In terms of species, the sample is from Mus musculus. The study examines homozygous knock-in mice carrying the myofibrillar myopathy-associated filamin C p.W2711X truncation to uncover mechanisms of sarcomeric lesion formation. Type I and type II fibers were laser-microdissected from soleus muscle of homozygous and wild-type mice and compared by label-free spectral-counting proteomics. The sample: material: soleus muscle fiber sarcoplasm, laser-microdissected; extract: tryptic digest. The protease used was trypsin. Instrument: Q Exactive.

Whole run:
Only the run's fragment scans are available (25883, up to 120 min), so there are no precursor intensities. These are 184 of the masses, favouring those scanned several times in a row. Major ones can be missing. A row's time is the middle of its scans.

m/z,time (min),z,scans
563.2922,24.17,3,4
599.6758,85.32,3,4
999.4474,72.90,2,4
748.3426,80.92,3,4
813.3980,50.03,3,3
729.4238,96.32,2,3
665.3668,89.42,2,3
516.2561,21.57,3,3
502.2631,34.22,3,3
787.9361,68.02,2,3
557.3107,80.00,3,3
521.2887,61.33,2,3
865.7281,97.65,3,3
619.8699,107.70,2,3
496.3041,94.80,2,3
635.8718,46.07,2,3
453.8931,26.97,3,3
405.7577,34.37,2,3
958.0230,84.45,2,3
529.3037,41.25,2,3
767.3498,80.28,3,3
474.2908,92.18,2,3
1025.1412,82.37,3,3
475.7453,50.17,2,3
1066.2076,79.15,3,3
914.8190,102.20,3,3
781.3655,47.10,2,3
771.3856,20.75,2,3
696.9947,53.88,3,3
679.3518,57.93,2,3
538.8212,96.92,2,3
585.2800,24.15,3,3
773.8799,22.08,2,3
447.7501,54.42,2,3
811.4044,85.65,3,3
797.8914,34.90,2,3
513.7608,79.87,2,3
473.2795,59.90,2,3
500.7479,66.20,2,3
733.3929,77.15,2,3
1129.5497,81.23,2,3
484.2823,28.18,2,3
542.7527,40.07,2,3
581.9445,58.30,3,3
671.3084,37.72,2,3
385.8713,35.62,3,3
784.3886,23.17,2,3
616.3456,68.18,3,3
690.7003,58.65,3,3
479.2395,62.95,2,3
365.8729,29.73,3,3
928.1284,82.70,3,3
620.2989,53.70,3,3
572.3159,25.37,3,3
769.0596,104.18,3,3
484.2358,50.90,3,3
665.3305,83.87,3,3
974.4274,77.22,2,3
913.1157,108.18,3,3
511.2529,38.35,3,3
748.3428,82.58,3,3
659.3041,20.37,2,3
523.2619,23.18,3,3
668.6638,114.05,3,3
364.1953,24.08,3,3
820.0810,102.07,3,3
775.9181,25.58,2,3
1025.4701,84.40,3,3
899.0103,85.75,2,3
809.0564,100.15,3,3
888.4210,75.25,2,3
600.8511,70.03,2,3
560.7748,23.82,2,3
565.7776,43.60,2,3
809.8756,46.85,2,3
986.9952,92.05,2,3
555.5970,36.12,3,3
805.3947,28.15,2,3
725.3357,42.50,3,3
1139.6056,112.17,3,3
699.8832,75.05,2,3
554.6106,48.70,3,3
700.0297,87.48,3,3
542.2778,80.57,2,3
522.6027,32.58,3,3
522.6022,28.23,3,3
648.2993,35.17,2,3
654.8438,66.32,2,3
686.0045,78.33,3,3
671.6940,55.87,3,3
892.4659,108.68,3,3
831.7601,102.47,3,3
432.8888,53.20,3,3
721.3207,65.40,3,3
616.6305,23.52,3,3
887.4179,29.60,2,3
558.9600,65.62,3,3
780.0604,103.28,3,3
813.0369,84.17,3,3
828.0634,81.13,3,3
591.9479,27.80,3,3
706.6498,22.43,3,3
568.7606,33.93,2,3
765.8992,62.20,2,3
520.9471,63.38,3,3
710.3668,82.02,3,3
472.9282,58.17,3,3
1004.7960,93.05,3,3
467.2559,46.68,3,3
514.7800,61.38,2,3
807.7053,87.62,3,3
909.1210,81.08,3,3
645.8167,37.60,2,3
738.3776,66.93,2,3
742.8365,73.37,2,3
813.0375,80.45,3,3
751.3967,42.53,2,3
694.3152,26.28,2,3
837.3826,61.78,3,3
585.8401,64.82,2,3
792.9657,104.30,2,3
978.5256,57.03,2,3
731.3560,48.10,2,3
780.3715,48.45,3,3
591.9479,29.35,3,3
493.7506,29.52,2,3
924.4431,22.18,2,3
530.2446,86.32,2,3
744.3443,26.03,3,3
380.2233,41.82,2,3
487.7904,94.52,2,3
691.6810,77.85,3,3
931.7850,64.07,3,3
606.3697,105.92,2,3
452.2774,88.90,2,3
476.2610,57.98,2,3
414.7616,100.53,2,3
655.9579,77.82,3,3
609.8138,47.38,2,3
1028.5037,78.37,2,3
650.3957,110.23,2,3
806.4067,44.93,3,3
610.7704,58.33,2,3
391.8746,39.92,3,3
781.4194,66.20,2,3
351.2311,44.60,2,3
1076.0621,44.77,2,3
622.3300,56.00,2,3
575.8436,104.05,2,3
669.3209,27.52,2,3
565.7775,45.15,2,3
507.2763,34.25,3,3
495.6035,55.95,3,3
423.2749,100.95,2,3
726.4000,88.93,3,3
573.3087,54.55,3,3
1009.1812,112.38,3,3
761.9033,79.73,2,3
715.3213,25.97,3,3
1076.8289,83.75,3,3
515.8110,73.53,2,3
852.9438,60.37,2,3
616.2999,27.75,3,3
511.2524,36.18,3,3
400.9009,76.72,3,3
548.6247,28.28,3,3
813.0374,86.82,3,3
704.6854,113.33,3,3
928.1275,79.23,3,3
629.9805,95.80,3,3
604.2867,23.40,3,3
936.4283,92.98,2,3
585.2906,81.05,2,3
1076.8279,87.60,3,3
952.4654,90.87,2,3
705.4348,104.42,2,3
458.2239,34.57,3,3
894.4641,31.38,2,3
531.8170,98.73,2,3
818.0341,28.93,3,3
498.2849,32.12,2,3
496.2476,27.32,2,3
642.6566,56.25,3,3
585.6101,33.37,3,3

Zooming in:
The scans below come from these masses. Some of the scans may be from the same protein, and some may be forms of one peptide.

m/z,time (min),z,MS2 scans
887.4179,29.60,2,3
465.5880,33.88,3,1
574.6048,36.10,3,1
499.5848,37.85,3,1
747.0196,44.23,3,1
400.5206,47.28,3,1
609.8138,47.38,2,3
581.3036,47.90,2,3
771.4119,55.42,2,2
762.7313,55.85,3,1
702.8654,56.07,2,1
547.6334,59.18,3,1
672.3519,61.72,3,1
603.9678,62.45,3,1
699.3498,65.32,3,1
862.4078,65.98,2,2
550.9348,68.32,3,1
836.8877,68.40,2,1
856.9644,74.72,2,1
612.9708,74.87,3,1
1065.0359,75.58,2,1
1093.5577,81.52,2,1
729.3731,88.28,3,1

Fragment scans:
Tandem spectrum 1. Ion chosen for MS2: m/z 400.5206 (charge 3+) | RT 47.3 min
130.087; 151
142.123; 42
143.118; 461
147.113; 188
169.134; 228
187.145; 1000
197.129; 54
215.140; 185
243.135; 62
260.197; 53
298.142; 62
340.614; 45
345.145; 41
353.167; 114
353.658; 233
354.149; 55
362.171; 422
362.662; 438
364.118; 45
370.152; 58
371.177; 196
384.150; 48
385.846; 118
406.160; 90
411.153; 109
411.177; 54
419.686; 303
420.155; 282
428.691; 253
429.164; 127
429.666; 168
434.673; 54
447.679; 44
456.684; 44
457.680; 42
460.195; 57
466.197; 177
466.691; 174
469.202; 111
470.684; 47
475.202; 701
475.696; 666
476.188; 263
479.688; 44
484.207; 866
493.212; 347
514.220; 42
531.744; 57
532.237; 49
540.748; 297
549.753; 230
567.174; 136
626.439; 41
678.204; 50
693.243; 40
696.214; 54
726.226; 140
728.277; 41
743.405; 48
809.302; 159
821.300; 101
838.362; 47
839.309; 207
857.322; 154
Identified fragments: 147.113 is y1, 260.197 is y2, 514.220 is y4, 371.177 is y6^2+, 428.691 is y7^2+, 493.212 is y8^2+, 549.753 is y9^2+, 215.140 is b2, 130.087 is y1-NH3, 298.142 is y5-H2O^2+, 362.171 is y6-H2O^2+, 362.662 is y6-NH3^2+, 838.362 is y7-H2O, 419.686 is y7-H2O^2+, 484.207 is y8-H2O^2+, 540.748 is y9-H2O^2+, 197.129 is b2-H2O, 187.145 is a2, 243.135 is LE internal
Suggested sequence: TLEDQVSELK and a calcium ion in place of two protons (+37.947 Da), position not fixed by the fragments, 90%
Protein: Myosin-2 (Myh2, G3UW82) (or a close relative)

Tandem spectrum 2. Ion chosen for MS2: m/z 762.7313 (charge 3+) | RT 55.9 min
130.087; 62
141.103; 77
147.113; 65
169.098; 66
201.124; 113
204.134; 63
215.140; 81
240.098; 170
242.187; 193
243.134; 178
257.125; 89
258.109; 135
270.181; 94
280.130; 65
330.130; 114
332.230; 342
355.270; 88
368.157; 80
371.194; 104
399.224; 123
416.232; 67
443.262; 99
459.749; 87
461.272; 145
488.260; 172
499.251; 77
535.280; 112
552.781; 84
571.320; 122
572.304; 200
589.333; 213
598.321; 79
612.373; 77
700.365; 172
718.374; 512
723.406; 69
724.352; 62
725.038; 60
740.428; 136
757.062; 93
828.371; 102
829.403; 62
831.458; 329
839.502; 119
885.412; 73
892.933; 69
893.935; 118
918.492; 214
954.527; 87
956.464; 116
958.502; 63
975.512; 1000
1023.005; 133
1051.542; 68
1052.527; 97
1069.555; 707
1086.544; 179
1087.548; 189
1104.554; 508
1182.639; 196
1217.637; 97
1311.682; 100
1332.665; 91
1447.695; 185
Identified fragments: 147.113 is y1, 332.230 is y2, 461.272 is y3, 589.333 is y4, 718.374 is y5, 831.458 is y6, 416.232 is y6^2+, 918.492 is y7, 459.749 is y7^2+, 975.512 is y8, 488.260 is y8^2+, 1104.554 is y9, 552.781 is y9^2+, 1217.637 is y10, 1332.665 is y11, 1447.695 is y12, 724.352 is y12^2+, 1023.005 is y17^2+, 725.038 is y18^3+, 242.187 is b2, 355.270 is b3, 612.373 is b5, 740.428 is b6, 839.502 is b7, 954.527 is b8, 1069.555 is b9, 535.280 is b9^2+, 1182.639 is b10, 1311.682 is b11, 130.087 is y1-NH3, 443.262 is y3-H2O, 571.320 is y4-H2O, 572.304 is y4-NH3, 700.365 is y5-H2O, 1086.544 is y9-H2O, 829.403 is y14-NH3^2+, 892.933 is y15-H2O^2+, 723.406 is b6-NH3, 1051.542 is b9-H2O, 1052.527 is b9-NH3, 757.062 is parent-NH3^3+, 201.124 is SL internal, 215.140 is LE-CO internal, 240.098 is EQ-H2O internal, 243.134 is LE internal, 257.125 is QQ internal, 258.109 is EQ internal, 330.130 is VDD internal, 371.194 is LEQ internal, 499.251 is LEQQ internal, 1087.548 is y9-H2O M+1
Suggested sequence: IKLEQQVDDLEGSLEQEK(cam)K, 70%
Protein: Myosin-2 (Myh2, G3UW82) (or a close relative), if the peptide is right

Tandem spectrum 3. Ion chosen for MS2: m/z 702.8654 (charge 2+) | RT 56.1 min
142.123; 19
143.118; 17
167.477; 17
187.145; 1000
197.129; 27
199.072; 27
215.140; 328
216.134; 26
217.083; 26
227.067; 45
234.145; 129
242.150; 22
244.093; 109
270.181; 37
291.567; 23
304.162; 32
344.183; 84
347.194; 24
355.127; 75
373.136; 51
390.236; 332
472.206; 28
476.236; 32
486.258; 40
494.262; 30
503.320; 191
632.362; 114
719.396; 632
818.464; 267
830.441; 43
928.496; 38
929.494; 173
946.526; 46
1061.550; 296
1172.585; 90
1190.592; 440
Identified fragments: 234.145 is y2, 390.236 is y3, 503.320 is y4, 632.362 is y5, 719.396 is y6, 818.464 is y7, 946.526 is y8, 1061.550 is y9, 1190.592 is y10, 215.140 is b2, 344.183 is b3, 216.134 is y2-H2O, 929.494 is y8-NH3, 1172.585 is y10-H2O, 197.129 is b2-H2O, 187.145 is a2, 199.072 is SE-H2O internal, 217.083 is SE internal, 244.093 is DQ internal, 270.181 is LK(fo) internal, 355.127 is EDQ-H2O internal, 373.136 is EDQ internal, 472.206 is EDQV internal, 486.258 is SELK(fo) internal
Suggested sequence: TLEDQVSELK(fo)SK, 90%
Protein: Myosin-2 (Myh2, G3UW82) (or a close relative)

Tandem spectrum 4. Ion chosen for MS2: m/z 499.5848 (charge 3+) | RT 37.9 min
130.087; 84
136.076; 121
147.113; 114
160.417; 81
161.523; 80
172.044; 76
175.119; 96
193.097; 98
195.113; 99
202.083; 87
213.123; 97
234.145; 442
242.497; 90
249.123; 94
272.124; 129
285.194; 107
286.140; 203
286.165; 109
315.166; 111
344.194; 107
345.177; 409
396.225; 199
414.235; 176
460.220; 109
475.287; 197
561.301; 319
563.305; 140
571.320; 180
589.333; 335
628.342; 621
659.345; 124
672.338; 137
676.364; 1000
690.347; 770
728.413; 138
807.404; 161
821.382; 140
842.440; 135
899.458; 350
Identified fragments: 147.113 is y1, 234.145 is y2, 475.287 is y4, 589.333 is y5, 676.364 is y6, 807.404 is y7, 285.194 is b2, 414.235 is b3, 561.301 is b4, 690.347 is b5, 821.382 is b6, 130.087 is y1-NH3, 344.194 is y3-H2O, 345.177 is y3-NH3, 571.320 is y5-H2O, 286.165 is y5-H2O^2+, 396.225 is b3-H2O, 672.338 is b5-H2O, 202.083 is SN internal, 315.166 is SNL internal
Suggested sequence: K(fo)KEFEMSNLQSK, 50%; else KK(fo)EFEMSNLQSK, 30%; else (fo)-KKEFEMSNLQSK, 5%
Protein: Myosin-2 (Myh2, G3UW82) (or a close relative)

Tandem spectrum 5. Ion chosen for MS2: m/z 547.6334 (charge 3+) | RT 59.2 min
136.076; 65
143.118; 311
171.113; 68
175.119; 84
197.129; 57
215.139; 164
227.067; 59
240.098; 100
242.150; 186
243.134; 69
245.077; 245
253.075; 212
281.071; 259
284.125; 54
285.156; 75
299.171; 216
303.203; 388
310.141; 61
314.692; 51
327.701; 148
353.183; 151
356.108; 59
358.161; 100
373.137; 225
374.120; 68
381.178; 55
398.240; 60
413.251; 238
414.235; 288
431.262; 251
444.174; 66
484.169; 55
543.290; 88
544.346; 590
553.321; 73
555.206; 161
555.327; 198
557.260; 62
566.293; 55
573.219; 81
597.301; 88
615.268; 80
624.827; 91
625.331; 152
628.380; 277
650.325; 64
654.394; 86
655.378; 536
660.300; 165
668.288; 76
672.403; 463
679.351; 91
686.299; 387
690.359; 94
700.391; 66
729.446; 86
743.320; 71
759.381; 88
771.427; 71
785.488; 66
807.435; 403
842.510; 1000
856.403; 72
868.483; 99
Identified fragments: 303.203 is y2, 431.262 is y3, 544.346 is y4, 672.403 is y5, 785.488 is y6, 842.510 is y7, 243.134 is b2, 358.161 is b3, 615.268 is b5, 686.299 is b6, 856.403 is b8, 413.251 is y3-H2O, 414.235 is y3-NH3, 655.378 is y5-NH3, 668.288 is b6-H2O, 215.139 is a2, 143.118 is IG-CO internal, 171.113 is IG internal, 227.067 is ED-H2O internal, 242.150 is IQ internal, 245.077 is ED internal, 299.171 is GIQ internal, 356.108 is EDE-H2O internal, 373.137 is DEQ internal, 374.120 is EDE internal, 444.174 is DEQA internal
Suggested sequence: IEDEQAIGIQLQKK(fo), 55%; else IEDEQAIGIQLQK(fo)K, 30%
Protein: Myosin-2 (Myh2, G3UW82)

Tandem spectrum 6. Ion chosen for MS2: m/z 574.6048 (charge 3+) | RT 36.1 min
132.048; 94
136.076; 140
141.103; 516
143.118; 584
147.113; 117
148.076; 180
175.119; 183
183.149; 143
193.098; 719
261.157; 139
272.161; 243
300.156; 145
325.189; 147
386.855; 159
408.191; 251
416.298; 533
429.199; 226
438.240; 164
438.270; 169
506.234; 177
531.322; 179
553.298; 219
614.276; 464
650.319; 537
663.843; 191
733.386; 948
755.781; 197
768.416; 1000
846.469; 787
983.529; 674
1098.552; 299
Identified fragments: 147.113 is y1, 261.157 is y2, 408.191 is y3, 650.319 is y5, 300.156 is b2, 429.199 is b3, 614.276 is b6, 143.118 is a1, 272.161 is a2
Suggested sequence: (cam)-LEEAGGATSAQIEM(ox)NK, 40%
Protein: Myosin-2 (Myh2, G3UW82) (or a close relative), if the peptide is right

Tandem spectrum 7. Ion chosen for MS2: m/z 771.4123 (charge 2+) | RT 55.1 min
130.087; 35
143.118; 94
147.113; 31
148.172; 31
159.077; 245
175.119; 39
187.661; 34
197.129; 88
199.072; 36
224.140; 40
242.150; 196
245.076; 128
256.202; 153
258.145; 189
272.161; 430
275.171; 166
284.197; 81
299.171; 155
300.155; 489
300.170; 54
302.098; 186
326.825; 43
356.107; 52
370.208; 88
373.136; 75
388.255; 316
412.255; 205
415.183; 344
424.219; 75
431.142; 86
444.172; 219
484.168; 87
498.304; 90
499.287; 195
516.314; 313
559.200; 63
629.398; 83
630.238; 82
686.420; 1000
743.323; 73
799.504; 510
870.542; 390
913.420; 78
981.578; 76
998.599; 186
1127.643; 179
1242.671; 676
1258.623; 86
Identified fragments: 147.113 is y1, 275.171 is y2, 388.255 is y3, 516.314 is y4, 629.398 is y5, 686.420 is y6, 799.504 is y7, 870.542 is y8, 998.599 is y9, 1127.643 is y10, 1242.671 is y11, 300.155 is b2, 415.183 is b3, 743.323 is b6, 913.420 is b8, 130.087 is y1-NH3, 258.145 is y2-NH3, 498.304 is y4-H2O, 499.287 is y4-NH3, 981.578 is y9-NH3, 143.118 is a1, 272.161 is a2, 242.150 is IQ internal, 245.076 is ED internal, 284.197 is IGI internal, 299.171 is GIQ internal, 370.208 is QLQ internal, 373.136 is DEQ internal, 412.255 is IGIQ internal, 444.172 is DEQA internal
Suggested sequence: (cam)-IEDEQAIGIQLQK, 40%; else IE(cam)DEQAIGIQLQK, 30%
Protein: Myosin-2 (Myh2, G3UW82), if the peptide is right

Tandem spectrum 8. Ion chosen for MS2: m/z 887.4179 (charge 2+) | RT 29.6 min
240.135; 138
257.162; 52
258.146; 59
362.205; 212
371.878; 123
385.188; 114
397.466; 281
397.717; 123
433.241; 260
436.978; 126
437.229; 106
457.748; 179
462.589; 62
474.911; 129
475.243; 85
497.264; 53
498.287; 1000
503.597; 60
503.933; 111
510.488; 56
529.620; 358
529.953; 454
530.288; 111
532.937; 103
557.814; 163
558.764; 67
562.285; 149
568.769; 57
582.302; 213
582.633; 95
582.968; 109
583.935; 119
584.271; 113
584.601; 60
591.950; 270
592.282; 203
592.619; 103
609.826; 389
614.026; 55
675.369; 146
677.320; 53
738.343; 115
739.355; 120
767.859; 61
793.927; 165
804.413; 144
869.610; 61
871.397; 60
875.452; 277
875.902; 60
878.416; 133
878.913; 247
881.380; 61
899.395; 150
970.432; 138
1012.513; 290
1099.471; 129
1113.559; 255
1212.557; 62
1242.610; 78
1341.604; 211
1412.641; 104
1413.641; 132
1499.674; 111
Identified fragments: 362.205 is y3, 433.241 is y4, 562.285 is y5, 675.369 is y6, 804.413 is y7, 875.452 is y8, 1012.513 is y9, 1113.559 is y10, 1242.610 is y11, 767.859 is y13^2+, 240.135 is b2, 899.395 is b7, 970.432 is b8, 1099.471 is b9, 1212.557 is b10, 1341.604 is b11, 1412.641 is b12, 1499.674 is b13, 257.162 is y2-H2O, 258.146 is y2-NH3, 677.320 is y12-H2O^2+, 385.188 is b3-H2O, 881.380 is b7-H2O, 871.397 is a7, 878.416 is parent-H2O^2+, 878.913 is parent-NH3^2+, 1413.641 is b12 M+1
Suggested sequence: (pyro)-QKYEETHAELEASQK, 99%
Protein: Myosin-2 (Myh2, G3UW82) (or a close relative)

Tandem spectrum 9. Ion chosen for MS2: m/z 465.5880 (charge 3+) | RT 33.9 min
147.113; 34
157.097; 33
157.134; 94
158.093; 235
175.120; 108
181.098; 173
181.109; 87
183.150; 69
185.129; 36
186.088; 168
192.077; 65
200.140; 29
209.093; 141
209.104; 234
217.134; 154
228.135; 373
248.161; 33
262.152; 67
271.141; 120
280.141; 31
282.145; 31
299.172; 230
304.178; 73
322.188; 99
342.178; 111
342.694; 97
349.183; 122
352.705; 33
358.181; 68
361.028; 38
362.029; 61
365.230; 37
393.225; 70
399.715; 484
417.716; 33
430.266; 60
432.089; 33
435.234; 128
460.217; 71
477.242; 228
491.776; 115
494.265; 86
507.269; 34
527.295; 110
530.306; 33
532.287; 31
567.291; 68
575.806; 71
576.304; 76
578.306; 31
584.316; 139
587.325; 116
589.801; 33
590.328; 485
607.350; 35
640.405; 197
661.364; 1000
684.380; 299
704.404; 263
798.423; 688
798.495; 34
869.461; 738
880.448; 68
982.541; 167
Identified fragments: 175.120 is y1, 262.152 is y2, 349.183 is y3, 477.242 is y4, 590.328 is y5, 661.364 is y6, 798.423 is y7, 399.715 is y7^2+, 869.461 is y8, 435.234 is y8^2+, 982.541 is y9, 491.776 is y9^2+, 527.295 is y10^2+, 584.316 is y11^2+, 228.135 is b2, 342.178 is b3, 299.172 is b6^2+, 158.093 is y1-NH3, 460.217 is y4-NH3, 575.806 is y11-NH3^2+, 200.140 is a2, 157.134 is AL-CO internal, 181.109 is AH-CO internal, 185.129 is AL internal, 186.088 is NA internal, 209.104 is AH internal, 271.141 is K(fo)N internal, 280.141 is AHA internal, 322.188 is LAH internal, 393.225 is ALAH internal, 576.304 is y11-NH3^2+ M+1
Suggested sequence: AK(fo)NALAHALQSSR, 90%
Protein: Myosin-2 (Myh2, G3UW82) (or a close relative)

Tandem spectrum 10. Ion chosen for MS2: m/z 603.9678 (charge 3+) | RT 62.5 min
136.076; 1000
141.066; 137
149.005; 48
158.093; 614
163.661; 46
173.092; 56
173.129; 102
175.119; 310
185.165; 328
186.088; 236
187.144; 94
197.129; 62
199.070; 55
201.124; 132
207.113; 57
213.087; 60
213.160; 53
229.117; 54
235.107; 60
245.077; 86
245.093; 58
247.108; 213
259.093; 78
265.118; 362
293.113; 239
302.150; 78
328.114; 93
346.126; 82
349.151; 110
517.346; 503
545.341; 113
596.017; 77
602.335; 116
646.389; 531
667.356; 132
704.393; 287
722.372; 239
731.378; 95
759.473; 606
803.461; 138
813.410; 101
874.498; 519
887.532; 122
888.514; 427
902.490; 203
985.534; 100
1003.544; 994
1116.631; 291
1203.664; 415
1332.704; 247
Identified fragments: 175.119 is y1, 517.346 is y4, 646.389 is y5, 759.473 is y6, 888.514 is y7, 1003.544 is y8, 1116.631 is y9, 1203.664 is y10, 602.335 is y10^2+, 1332.704 is y11, 731.378 is y12^2+, 186.088 is b2, 349.151 is b3, 985.534 is y8-H2O, 722.372 is y12-H2O^2+, 158.093 is a2, 173.129 is SL-CO internal, 201.124 is SL internal, 207.113 is AY-CO internal, 229.117 is LD internal, 235.107 is AY internal, 245.077 is DQ(deam) internal, 259.093 is EE internal, 265.118 is YE-CO internal, 293.113 is YE internal, 328.114 is EES-H2O internal, 346.126 is EES internal, 136.076 is immonium Y
Suggested sequence: NAYEESLDQ(deam)LETLKR, 98%
Protein: Myosin-2 (Myh2, G3UW82) (or a close relative)

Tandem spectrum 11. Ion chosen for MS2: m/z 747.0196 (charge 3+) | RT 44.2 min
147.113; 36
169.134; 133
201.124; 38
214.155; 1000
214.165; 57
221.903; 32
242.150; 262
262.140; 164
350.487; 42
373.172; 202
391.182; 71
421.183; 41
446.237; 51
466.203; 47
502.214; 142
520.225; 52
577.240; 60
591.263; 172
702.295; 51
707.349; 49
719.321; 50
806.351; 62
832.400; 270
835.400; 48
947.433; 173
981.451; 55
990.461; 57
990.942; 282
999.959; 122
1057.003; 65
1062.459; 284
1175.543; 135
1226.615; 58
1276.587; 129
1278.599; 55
Identified fragments: 147.113 is y1, 262.140 is y2, 391.182 is y3, 520.225 is y4, 591.263 is y5, 719.321 is y6, 832.400 is y7, 947.433 is y8, 1062.459 is y9, 1175.543 is y10, 1276.587 is y11, 242.150 is b2, 707.349 is b6, 835.400 is b7, 373.172 is y3-H2O, 502.214 is y4-H2O, 702.295 is y6-NH3, 990.942 is y17-NH3^2+, 214.155 is a2, 466.203 is QEAH internal
Suggested sequence: (cam)-ALQEAHQQTLDDLQAEEDK, 75%
Protein: Myosin-2 (Myh2, G3UW82) (or a close relative), if the peptide is right

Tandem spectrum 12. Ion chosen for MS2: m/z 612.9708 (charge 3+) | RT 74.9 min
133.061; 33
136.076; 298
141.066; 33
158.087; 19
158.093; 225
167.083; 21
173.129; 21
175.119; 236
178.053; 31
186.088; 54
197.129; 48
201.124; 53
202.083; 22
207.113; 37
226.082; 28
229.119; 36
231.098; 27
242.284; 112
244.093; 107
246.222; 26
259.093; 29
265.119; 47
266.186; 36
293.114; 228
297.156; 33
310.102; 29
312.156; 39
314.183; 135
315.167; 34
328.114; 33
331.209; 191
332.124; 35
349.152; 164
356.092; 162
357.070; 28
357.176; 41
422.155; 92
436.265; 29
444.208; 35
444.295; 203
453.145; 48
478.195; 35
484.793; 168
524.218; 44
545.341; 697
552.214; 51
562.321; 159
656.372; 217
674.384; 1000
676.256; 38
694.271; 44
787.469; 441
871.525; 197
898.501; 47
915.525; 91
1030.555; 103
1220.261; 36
Compared with scan 10, this peptide measures about 27.01 Da heavier. Shared peaks include that scan's b2, b3 and y1. Moved by the same mass: scan 10's y7 to 915.525, y8 to 1030.555.
Identified fragments: 175.119 is y1, 331.209 is y2, 444.295 is y3, 545.341 is y4, 674.384 is y5, 787.469 is y6, 915.525 is y7, 1030.555 is y8, 186.088 is b2, 349.152 is b3, 478.195 is b4, 694.271 is b6, 314.183 is y2-NH3, 656.372 is y5-H2O, 898.501 is y7-NH3, 332.124 is b3-NH3, 676.256 is b6-H2O, 158.093 is a2, 173.129 is SL-CO internal, 201.124 is SL internal, 229.119 is LD internal, 231.098 is ET internal, 244.093 is DQ internal, 259.093 is EE internal, 265.119 is YE-CO internal, 293.114 is YE internal, 357.176 is LDQ internal, 422.155 is YEE internal, 444.208 is SLDQ internal, 136.076 is immonium Y
Suggested sequence: NAYEESLDQLETLK(fo)R, 90%
Protein: Myosin-2 (Myh2, G3UW82) (or a close relative)

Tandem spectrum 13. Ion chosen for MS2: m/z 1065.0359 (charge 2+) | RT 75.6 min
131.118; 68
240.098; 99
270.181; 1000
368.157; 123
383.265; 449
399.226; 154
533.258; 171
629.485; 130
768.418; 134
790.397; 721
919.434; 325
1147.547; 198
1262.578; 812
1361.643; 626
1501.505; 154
Identified fragments: 533.258 is y4, 790.397 is y7, 919.434 is y8, 1147.547 is y10, 1262.578 is y11, 1361.643 is y12, 270.181 is b2, 383.265 is b3, 768.418 is b6, 399.226 is K(fo)LE internal
Suggested sequence: IK(fo)LEQQVDDLEGSLEQEK, 35%
Protein: Myosin-2 (Myh2, G3UW82) (or a close relative), if the peptide is right

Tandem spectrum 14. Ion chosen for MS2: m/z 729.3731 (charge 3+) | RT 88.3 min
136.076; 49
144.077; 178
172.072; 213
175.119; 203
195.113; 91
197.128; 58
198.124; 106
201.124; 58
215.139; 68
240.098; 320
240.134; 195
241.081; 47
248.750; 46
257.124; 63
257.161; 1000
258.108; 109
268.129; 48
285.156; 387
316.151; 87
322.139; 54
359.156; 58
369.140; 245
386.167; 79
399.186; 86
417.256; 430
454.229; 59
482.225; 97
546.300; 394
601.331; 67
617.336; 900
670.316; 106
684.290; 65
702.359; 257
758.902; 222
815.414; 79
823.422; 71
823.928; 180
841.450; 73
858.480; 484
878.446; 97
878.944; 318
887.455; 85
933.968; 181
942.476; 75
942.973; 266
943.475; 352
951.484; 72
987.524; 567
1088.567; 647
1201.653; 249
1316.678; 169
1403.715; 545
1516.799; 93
Identified fragments: 175.119 is y1, 417.256 is y4, 546.300 is y5, 617.336 is y6, 858.480 is y8, 987.524 is y9, 1088.567 is y10, 1201.653 is y11, 601.331 is y11^2+, 1316.678 is y12, 1403.715 is y13, 702.359 is y13^2+, 1516.799 is y14, 758.902 is y14^2+, 823.422 is y15^2+, 887.455 is y16^2+, 951.484 is y17^2+, 172.072 is b1, 285.156 is b2, 670.316 is b5, 841.450 is y8-NH3, 878.446 is y16-H2O^2+, 878.944 is y16-NH3^2+, 942.476 is y17-H2O^2+, 942.973 is y17-NH3^2+, 268.129 is b2-NH3, 144.077 is a1, 257.161 is a2, 197.128 is LT-H2O internal, 201.124 is IS internal, 215.139 is LT internal, 240.098 is QE-H2O internal, 257.124 is QQ internal, 258.108 is QE internal, 316.151 is ISD internal, 359.156 is TEQ internal, 386.167 is QQE internal, 943.475 is y17-NH3^2+ M+1
Suggested sequence: (cam)-NLQQEISDLTEQIAEGGKR, 85%
Protein: Myosin-2 (Myh2, G3UW82) (or a close relative)

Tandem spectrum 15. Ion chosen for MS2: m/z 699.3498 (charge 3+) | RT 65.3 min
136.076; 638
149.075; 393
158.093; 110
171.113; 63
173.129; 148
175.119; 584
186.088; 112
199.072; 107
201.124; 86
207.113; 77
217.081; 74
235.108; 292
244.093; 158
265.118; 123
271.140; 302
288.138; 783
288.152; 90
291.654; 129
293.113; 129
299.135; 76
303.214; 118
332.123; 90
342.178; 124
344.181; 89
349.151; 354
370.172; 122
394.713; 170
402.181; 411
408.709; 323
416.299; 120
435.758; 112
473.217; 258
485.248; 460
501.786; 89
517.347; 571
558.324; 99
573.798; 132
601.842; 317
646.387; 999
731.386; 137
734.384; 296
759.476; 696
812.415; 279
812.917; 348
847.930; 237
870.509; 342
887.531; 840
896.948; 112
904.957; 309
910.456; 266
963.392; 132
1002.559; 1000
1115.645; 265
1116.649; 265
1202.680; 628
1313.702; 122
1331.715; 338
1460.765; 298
Compared with scan 10, this peptide measures about 286.15 Da heavier. Shared peaks include scan 10's y1, y4, y5 and y6.
Identified fragments: 175.119 is y1, 303.214 is y2, 416.299 is y3, 517.347 is y4, 646.387 is y5, 759.476 is y6, 887.531 is y7, 1002.559 is y8, 501.786 is y8^2+, 1115.645 is y9, 558.324 is y9^2+, 1202.680 is y10, 601.842 is y10^2+, 1331.715 is y11, 1460.765 is y12, 812.415 is y13^2+, 847.930 is y14^2+, 904.957 is y15^2+, 288.138 is b2, 402.181 is b3, 473.217 is b4, 158.093 is y1-NH3, 870.509 is y7-NH3, 435.758 is y7-NH3^2+, 1313.702 is y11-H2O, 963.392 is b8-H2O, 173.129 is SL-CO internal, 186.088 is NA internal, 199.072 is ES-H2O internal, 201.124 is SL internal, 207.113 is AY-CO internal, 217.081 is ES internal, 235.108 is AY internal, 244.093 is DQ internal, 265.118 is YE-CO internal, 271.140 is K(fo)N internal, 293.113 is YE internal, 342.178 is K(fo)NA internal, 344.181 is LET internal, 349.151 is NAY internal, 136.076 is immonium Y, 812.917 is y13^2+ M+1, 1116.649 is y9 M+1
Suggested sequence: MK(fo)NAYEESLDQLETLKR, 55%; else (fo)-MKNAYEESLDQLETLKR, 35%
Protein: Myosin-2 (Myh2, G3UW82)

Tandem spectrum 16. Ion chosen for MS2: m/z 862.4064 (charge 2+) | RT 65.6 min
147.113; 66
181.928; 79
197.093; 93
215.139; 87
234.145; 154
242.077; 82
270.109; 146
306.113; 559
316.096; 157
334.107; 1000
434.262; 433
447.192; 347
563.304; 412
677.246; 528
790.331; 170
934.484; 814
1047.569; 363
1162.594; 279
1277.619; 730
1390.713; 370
Identified fragments: 147.113 is y1, 234.145 is y2, 434.262 is y4, 563.304 is y5, 934.484 is y9, 1047.569 is y10, 1162.594 is y11, 1277.619 is y12, 1390.713 is y13, 334.107 is b2, 447.192 is b3, 677.246 is b5, 790.331 is b6, 270.109 is b2-CH4SO, 316.096 is b2-H2O, 306.113 is a2
Suggested sequence: (cam)-M(ox)EIDDLASNVETVSK, 60%; else M(ox)E(cam)IDDLASNVETVSK, 10%
Protein: Myosin-2 (Myh2, G3UW82), if the peptide is right

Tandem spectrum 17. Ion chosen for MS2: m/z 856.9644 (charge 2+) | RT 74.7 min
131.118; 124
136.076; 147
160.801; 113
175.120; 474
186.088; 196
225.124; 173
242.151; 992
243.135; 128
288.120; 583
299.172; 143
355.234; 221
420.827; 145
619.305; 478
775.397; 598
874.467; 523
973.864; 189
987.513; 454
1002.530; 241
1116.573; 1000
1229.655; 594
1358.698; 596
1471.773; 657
Identified fragments: 175.120 is y1, 619.305 is y5, 775.397 is y6, 874.467 is y7, 1002.530 is y8, 1116.573 is y9, 1229.655 is y10, 1358.698 is y11, 1471.773 is y12, 242.151 is b2, 355.234 is b3, 225.124 is b2-NH3, 243.135 is LE internal
Suggested sequence: IQLELNQVK(fo)SEIDR, 90%
Protein: Myosin-2 (Myh2, G3UW82) (or a close relative)

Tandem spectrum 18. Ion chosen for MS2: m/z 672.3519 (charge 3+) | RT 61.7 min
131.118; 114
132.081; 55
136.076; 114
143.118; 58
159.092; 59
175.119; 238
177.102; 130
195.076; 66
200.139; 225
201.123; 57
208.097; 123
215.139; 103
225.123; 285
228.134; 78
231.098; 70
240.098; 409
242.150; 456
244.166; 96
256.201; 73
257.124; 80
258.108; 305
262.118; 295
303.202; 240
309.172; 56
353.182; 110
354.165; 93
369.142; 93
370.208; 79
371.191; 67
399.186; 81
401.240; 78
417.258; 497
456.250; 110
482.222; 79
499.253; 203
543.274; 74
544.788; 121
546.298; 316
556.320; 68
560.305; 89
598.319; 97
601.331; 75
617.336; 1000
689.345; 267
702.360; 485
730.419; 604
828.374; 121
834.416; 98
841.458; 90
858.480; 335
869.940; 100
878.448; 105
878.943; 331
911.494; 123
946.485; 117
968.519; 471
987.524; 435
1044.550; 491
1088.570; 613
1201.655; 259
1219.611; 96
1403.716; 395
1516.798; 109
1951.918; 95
Against scan 14, the neutral mass is about 171.06 Da lighter. The peaks in common include scan 14's y8, y9, y10, y11, y11^2+, y13, y13^2+ and y14. Moved by the same mass: scan 14's b5 to 499.253 (b4 here).
Identified fragments: 175.119 is y1, 417.258 is y4, 546.298 is y5, 617.336 is y6, 309.172 is y6^2+, 730.419 is y7, 858.480 is y8, 987.524 is y9, 1088.570 is y10, 544.788 is y10^2+, 1201.655 is y11, 601.331 is y11^2+, 1403.716 is y13, 702.360 is y13^2+, 1516.798 is y14, 242.150 is b2, 370.208 is b3, 499.253 is b4, 841.458 is y8-NH3, 878.448 is y16-H2O^2+, 878.943 is y16-NH3^2+, 225.123 is b2-NH3, 353.182 is b3-NH3, 482.222 is b4-NH3, 201.123 is IS internal, 215.139 is LT internal, 231.098 is TE internal, 240.098 is QE-H2O internal, 257.124 is QQ internal, 258.108 is QE internal, 371.191 is QEI internal
Suggested sequence: LQQEISDLTEQIAEGGKR, 99%
Protein: Myosin-2 (Myh2, G3UW82) (or a close relative)

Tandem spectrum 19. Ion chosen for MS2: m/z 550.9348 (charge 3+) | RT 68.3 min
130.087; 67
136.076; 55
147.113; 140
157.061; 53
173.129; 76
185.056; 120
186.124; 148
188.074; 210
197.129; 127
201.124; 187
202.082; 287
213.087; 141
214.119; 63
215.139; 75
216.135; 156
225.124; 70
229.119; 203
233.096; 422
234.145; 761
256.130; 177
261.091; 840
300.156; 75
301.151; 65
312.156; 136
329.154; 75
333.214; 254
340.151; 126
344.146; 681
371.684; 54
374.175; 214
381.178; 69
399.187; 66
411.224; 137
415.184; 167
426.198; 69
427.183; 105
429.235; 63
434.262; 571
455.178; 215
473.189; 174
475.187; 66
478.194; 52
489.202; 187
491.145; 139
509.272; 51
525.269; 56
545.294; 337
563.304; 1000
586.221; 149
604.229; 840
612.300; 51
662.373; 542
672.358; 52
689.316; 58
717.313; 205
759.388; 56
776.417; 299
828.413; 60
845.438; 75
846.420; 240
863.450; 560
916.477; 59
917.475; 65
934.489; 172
Identified fragments: 147.113 is y1, 234.145 is y2, 333.214 is y3, 434.262 is y4, 563.304 is y5, 662.373 is y6, 776.417 is y7, 863.450 is y8, 934.489 is y9, 261.091 is b2, 374.175 is b3, 489.202 is b4, 604.229 is b5, 717.313 is b6, 130.087 is y1-NH3, 216.135 is y2-H2O, 545.294 is y5-H2O, 759.388 is y7-NH3, 845.438 is y8-H2O, 846.420 is y8-NH3, 916.477 is y9-H2O, 586.221 is b5-H2O, 233.096 is a2, 689.316 is a6, 173.129 is TV-CO internal, 186.124 is NV-CO internal, 201.124 is TV internal, 202.082 is SN internal, 214.119 is NV internal, 229.119 is ID internal, 300.156 is DLA internal, 301.151 is SNV internal, 344.146 is IDD internal, 415.184 is DDLA internal, 429.235 is VETV internal, 473.189 is EIDD internal, 917.475 is y9-H2O M+1
Suggested sequence: MEIDDLASNVETVSK, 99%
Protein: Myosin-2 (Myh2, G3UW82)

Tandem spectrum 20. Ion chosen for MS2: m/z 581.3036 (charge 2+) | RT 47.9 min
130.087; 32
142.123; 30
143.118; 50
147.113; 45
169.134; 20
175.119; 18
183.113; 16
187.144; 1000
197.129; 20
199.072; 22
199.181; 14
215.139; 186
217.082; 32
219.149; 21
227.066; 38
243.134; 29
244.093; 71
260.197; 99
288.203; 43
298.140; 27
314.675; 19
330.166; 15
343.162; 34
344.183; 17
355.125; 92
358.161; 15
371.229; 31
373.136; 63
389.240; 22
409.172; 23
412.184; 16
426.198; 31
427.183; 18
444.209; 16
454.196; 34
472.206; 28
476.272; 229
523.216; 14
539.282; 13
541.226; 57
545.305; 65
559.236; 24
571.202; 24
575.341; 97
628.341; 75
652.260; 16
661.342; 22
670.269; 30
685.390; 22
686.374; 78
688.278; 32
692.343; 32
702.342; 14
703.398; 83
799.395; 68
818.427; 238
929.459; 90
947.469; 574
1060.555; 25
Compared with scan 1, this peptide measures about 37.95 Da lighter. Shared peaks include that scan's b2, y1 and y2. Moved by the same mass: that scan's y4 to 476.272.
Identified fragments: 147.113 is y1, 260.197 is y2, 389.240 is y3, 476.272 is y4, 575.341 is y5, 703.398 is y6, 818.427 is y7, 947.469 is y8, 1060.555 is y9, 215.139 is b2, 344.183 is b3, 130.087 is y1-NH3, 371.229 is y3-H2O, 685.390 is y6-H2O, 686.374 is y6-NH3, 929.459 is y8-H2O, 197.129 is b2-H2O, 187.144 is a2, 199.072 is SE-H2O internal, 217.082 is SE internal, 243.134 is LE internal, 244.093 is DQ internal, 330.166 is SEL internal, 343.162 is DQV internal, 355.125 is EDQ-H2O internal, 358.161 is LED internal, 373.136 is EDQ internal, 444.209 is QVSE internal, 472.206 is EDQV internal
Suggested sequence: TLEDQVSELK, 99%
Protein: Myosin-2 (Myh2, G3UW82) (or a close relative)

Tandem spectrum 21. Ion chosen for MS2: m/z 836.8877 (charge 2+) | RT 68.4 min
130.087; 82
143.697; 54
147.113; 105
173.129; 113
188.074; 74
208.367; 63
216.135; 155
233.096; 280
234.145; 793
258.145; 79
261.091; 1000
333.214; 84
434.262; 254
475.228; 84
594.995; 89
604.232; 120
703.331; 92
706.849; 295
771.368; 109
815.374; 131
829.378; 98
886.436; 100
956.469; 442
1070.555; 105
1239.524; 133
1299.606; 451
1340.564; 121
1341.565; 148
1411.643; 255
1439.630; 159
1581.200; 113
Against scan 19, this peptide measures about 21.98 Da heavier. Shared peaks include scan 19's b2, b5, y1, y2, y3 and y4. Shifted by that mass: that scan's y9 to 956.469.
Identified fragments: 147.113 is y1, 234.145 is y2, 333.214 is y3, 434.262 is y4, 956.469 is y9, 1299.606 is y12, 706.849 is y13^2+, 771.368 is y14^2+, 261.091 is b2, 604.232 is b5, 1239.524 is b11, 1340.564 is b12, 1439.630 is b13, 130.087 is y1-NH3, 216.135 is y2-H2O, 233.096 is a2, 1411.643 is a13, 1341.565 is b12 M+1
Suggested sequence: MEIDDLASNVETVSK with a sodium ion in place of a proton (+21.982 Da); the site is not settled, 90%
Protein: Myosin-2 (Myh2, G3UW82)

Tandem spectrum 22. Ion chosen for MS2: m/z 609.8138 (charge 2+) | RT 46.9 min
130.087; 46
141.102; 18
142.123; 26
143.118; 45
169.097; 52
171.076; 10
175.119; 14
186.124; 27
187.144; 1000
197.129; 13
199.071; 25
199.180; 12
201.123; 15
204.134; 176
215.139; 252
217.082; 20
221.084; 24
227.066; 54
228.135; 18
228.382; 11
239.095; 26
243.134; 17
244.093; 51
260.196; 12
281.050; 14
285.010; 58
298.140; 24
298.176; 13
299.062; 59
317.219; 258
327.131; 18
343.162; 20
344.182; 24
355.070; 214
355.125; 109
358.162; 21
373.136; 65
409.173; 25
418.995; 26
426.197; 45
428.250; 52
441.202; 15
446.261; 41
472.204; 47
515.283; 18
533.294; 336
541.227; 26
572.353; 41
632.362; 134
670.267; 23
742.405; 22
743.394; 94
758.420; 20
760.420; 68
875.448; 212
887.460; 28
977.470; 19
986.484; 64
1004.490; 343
Relative to scan 20, the neutral mass is about 57.02 Da heavier. Recurring here: scan 20's b2 and b3. Shifted by that mass: scan 20's y1 to 204.134, y2 to 317.219, y3 to 446.261, y4 to 533.294, y5 to 632.362.
Identified fragments: 204.134 is y1, 317.219 is y2, 446.261 is y3, 533.294 is y4, 632.362 is y5, 760.420 is y6, 875.448 is y7, 1004.490 is y8, 215.139 is b2, 344.182 is b3, 186.124 is y1-H2O, 428.250 is y3-H2O, 515.283 is y4-H2O, 742.405 is y6-H2O, 743.394 is y6-NH3, 986.484 is y8-H2O, 197.129 is b2-H2O, 441.202 is b4-H2O, 187.144 is a2, 199.071 is SE-H2O internal, 217.082 is SE internal, 228.135 is QV internal, 243.134 is LE internal, 244.093 is DQ internal, 343.162 is DQV internal, 355.125 is EDQ-H2O internal, 358.162 is LED internal, 373.136 is EDQ internal, 472.204 is EDQV internal
Suggested sequence: TLEDQVSELK(cam), 70%
Protein: Myosin-2 (Myh2, G3UW82) (or a close relative), if the peptide is right

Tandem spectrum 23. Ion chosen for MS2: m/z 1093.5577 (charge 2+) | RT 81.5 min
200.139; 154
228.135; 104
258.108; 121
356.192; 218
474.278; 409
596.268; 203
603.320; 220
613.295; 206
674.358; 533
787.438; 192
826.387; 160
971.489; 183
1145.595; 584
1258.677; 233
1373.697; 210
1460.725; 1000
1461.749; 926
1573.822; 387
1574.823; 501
Identified fragments: 474.278 is y4, 603.320 is y5, 674.358 is y6, 787.438 is y7, 1145.595 is y10, 1258.677 is y11, 1373.697 is y12, 1460.725 is y13, 1573.822 is y14, 228.135 is b2, 356.192 is b3, 613.295 is b5, 971.489 is y17-NH3^2+, 596.268 is b5-NH3, 200.139 is a2, 258.108 is QE internal, 1574.823 is y14 M+1
Suggested sequence: NLQQEISDLTEQIAEGGK(cam)R, 70%
Protein: Myosin-2 (Myh2, G3UW82) (or a close relative), if the peptide is right

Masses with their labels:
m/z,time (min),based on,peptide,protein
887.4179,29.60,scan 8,(pyro)-QKYEETHAELEASQK,Myh2 (or a close relative)
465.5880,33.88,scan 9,AK(fo)NALAHALQSSR,Myh2 (or a close relative)
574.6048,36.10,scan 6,(cam)-LEEAGGATSAQIEM(ox)NK (only a guess),"Myh2 (or a close relative), if the peptide is right"
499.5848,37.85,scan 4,K(fo)KEFEMSNLQSK (site uncertain),Myh2 (or a close relative)
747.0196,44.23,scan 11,(cam)-ALQEAHQQTLDDLQAEEDK (uncertain),"Myh2 (or a close relative), if the peptide is right"
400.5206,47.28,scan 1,TLEDQVSELK with a calcium ion in place of two protons (+37.947 Da) (unlocalised),Myh2 (or a close relative)
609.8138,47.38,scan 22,TLEDQVSELK(cam) (uncertain),"Myh2 (or a close relative), if the peptide is right"
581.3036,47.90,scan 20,TLEDQVSELK,Myh2 (or a close relative)
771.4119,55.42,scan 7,(cam)-IEDEQAIGIQLQK (only a guess),"Myh2, if the peptide is right"
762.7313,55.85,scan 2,IKLEQQVDDLEGSLEQEK(cam)K (uncertain),"Myh2 (or a close relative), if the peptide is right"
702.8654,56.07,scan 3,TLEDQVSELK(fo)SK,Myh2 (or a close relative)
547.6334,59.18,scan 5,IEDEQAIGIQLQKK(fo) (site uncertain),Myh2
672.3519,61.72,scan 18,LQQEISDLTEQIAEGGKR,Myh2 (or a close relative)
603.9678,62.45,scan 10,NAYEESLDQ(deam)LETLKR,Myh2 (or a close relative)
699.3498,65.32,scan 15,MK(fo)NAYEESLDQLETLKR (site uncertain),Myh2
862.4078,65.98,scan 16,(cam)-M(ox)EIDDLASNVETVSK (uncertain),"Myh2, if the peptide is right"
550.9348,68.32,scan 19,MEIDDLASNVETVSK,Myh2
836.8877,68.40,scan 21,"MEIDDLASNVETVSK plus a sodium ion in place of a proton (+21.982 Da), site not determined",Myh2
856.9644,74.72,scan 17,IQLELNQVK(fo)SEIDR,Myh2 (or a close relative)
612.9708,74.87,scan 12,NAYEESLDQLETLK(fo)R,Myh2 (or a close relative)
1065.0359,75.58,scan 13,IK(fo)LEQQVDDLEGSLEQEK (only a guess),"Myh2 (or a close relative), if the peptide is right"
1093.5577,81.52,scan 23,NLQQEISDLTEQIAEGGK(cam)R (uncertain),"Myh2 (or a close relative), if the peptide is right"
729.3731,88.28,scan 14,(cam)-NLQQEISDLTEQIAEGGKR,Myh2 (or a close relative)

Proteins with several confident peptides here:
- Scans 1, 3, 4, 5, 8, 9, 10, 12, 14, 15, 17, 18, 19, 20 and 21: 12 peptides of Myosin-2 (Myh2, G3UW82). These scans cover residues 1089-1114, 1233-1247, 1258-1269, 1332-1344, 1465-1479, 1491-1507, 1511-1529 and 1568-1581 of its 1942 residues. 9 of the peptides could also come from a close relative. Scans 2, 6, 7, 11, 13, 16, 22 and 23 may belong here too.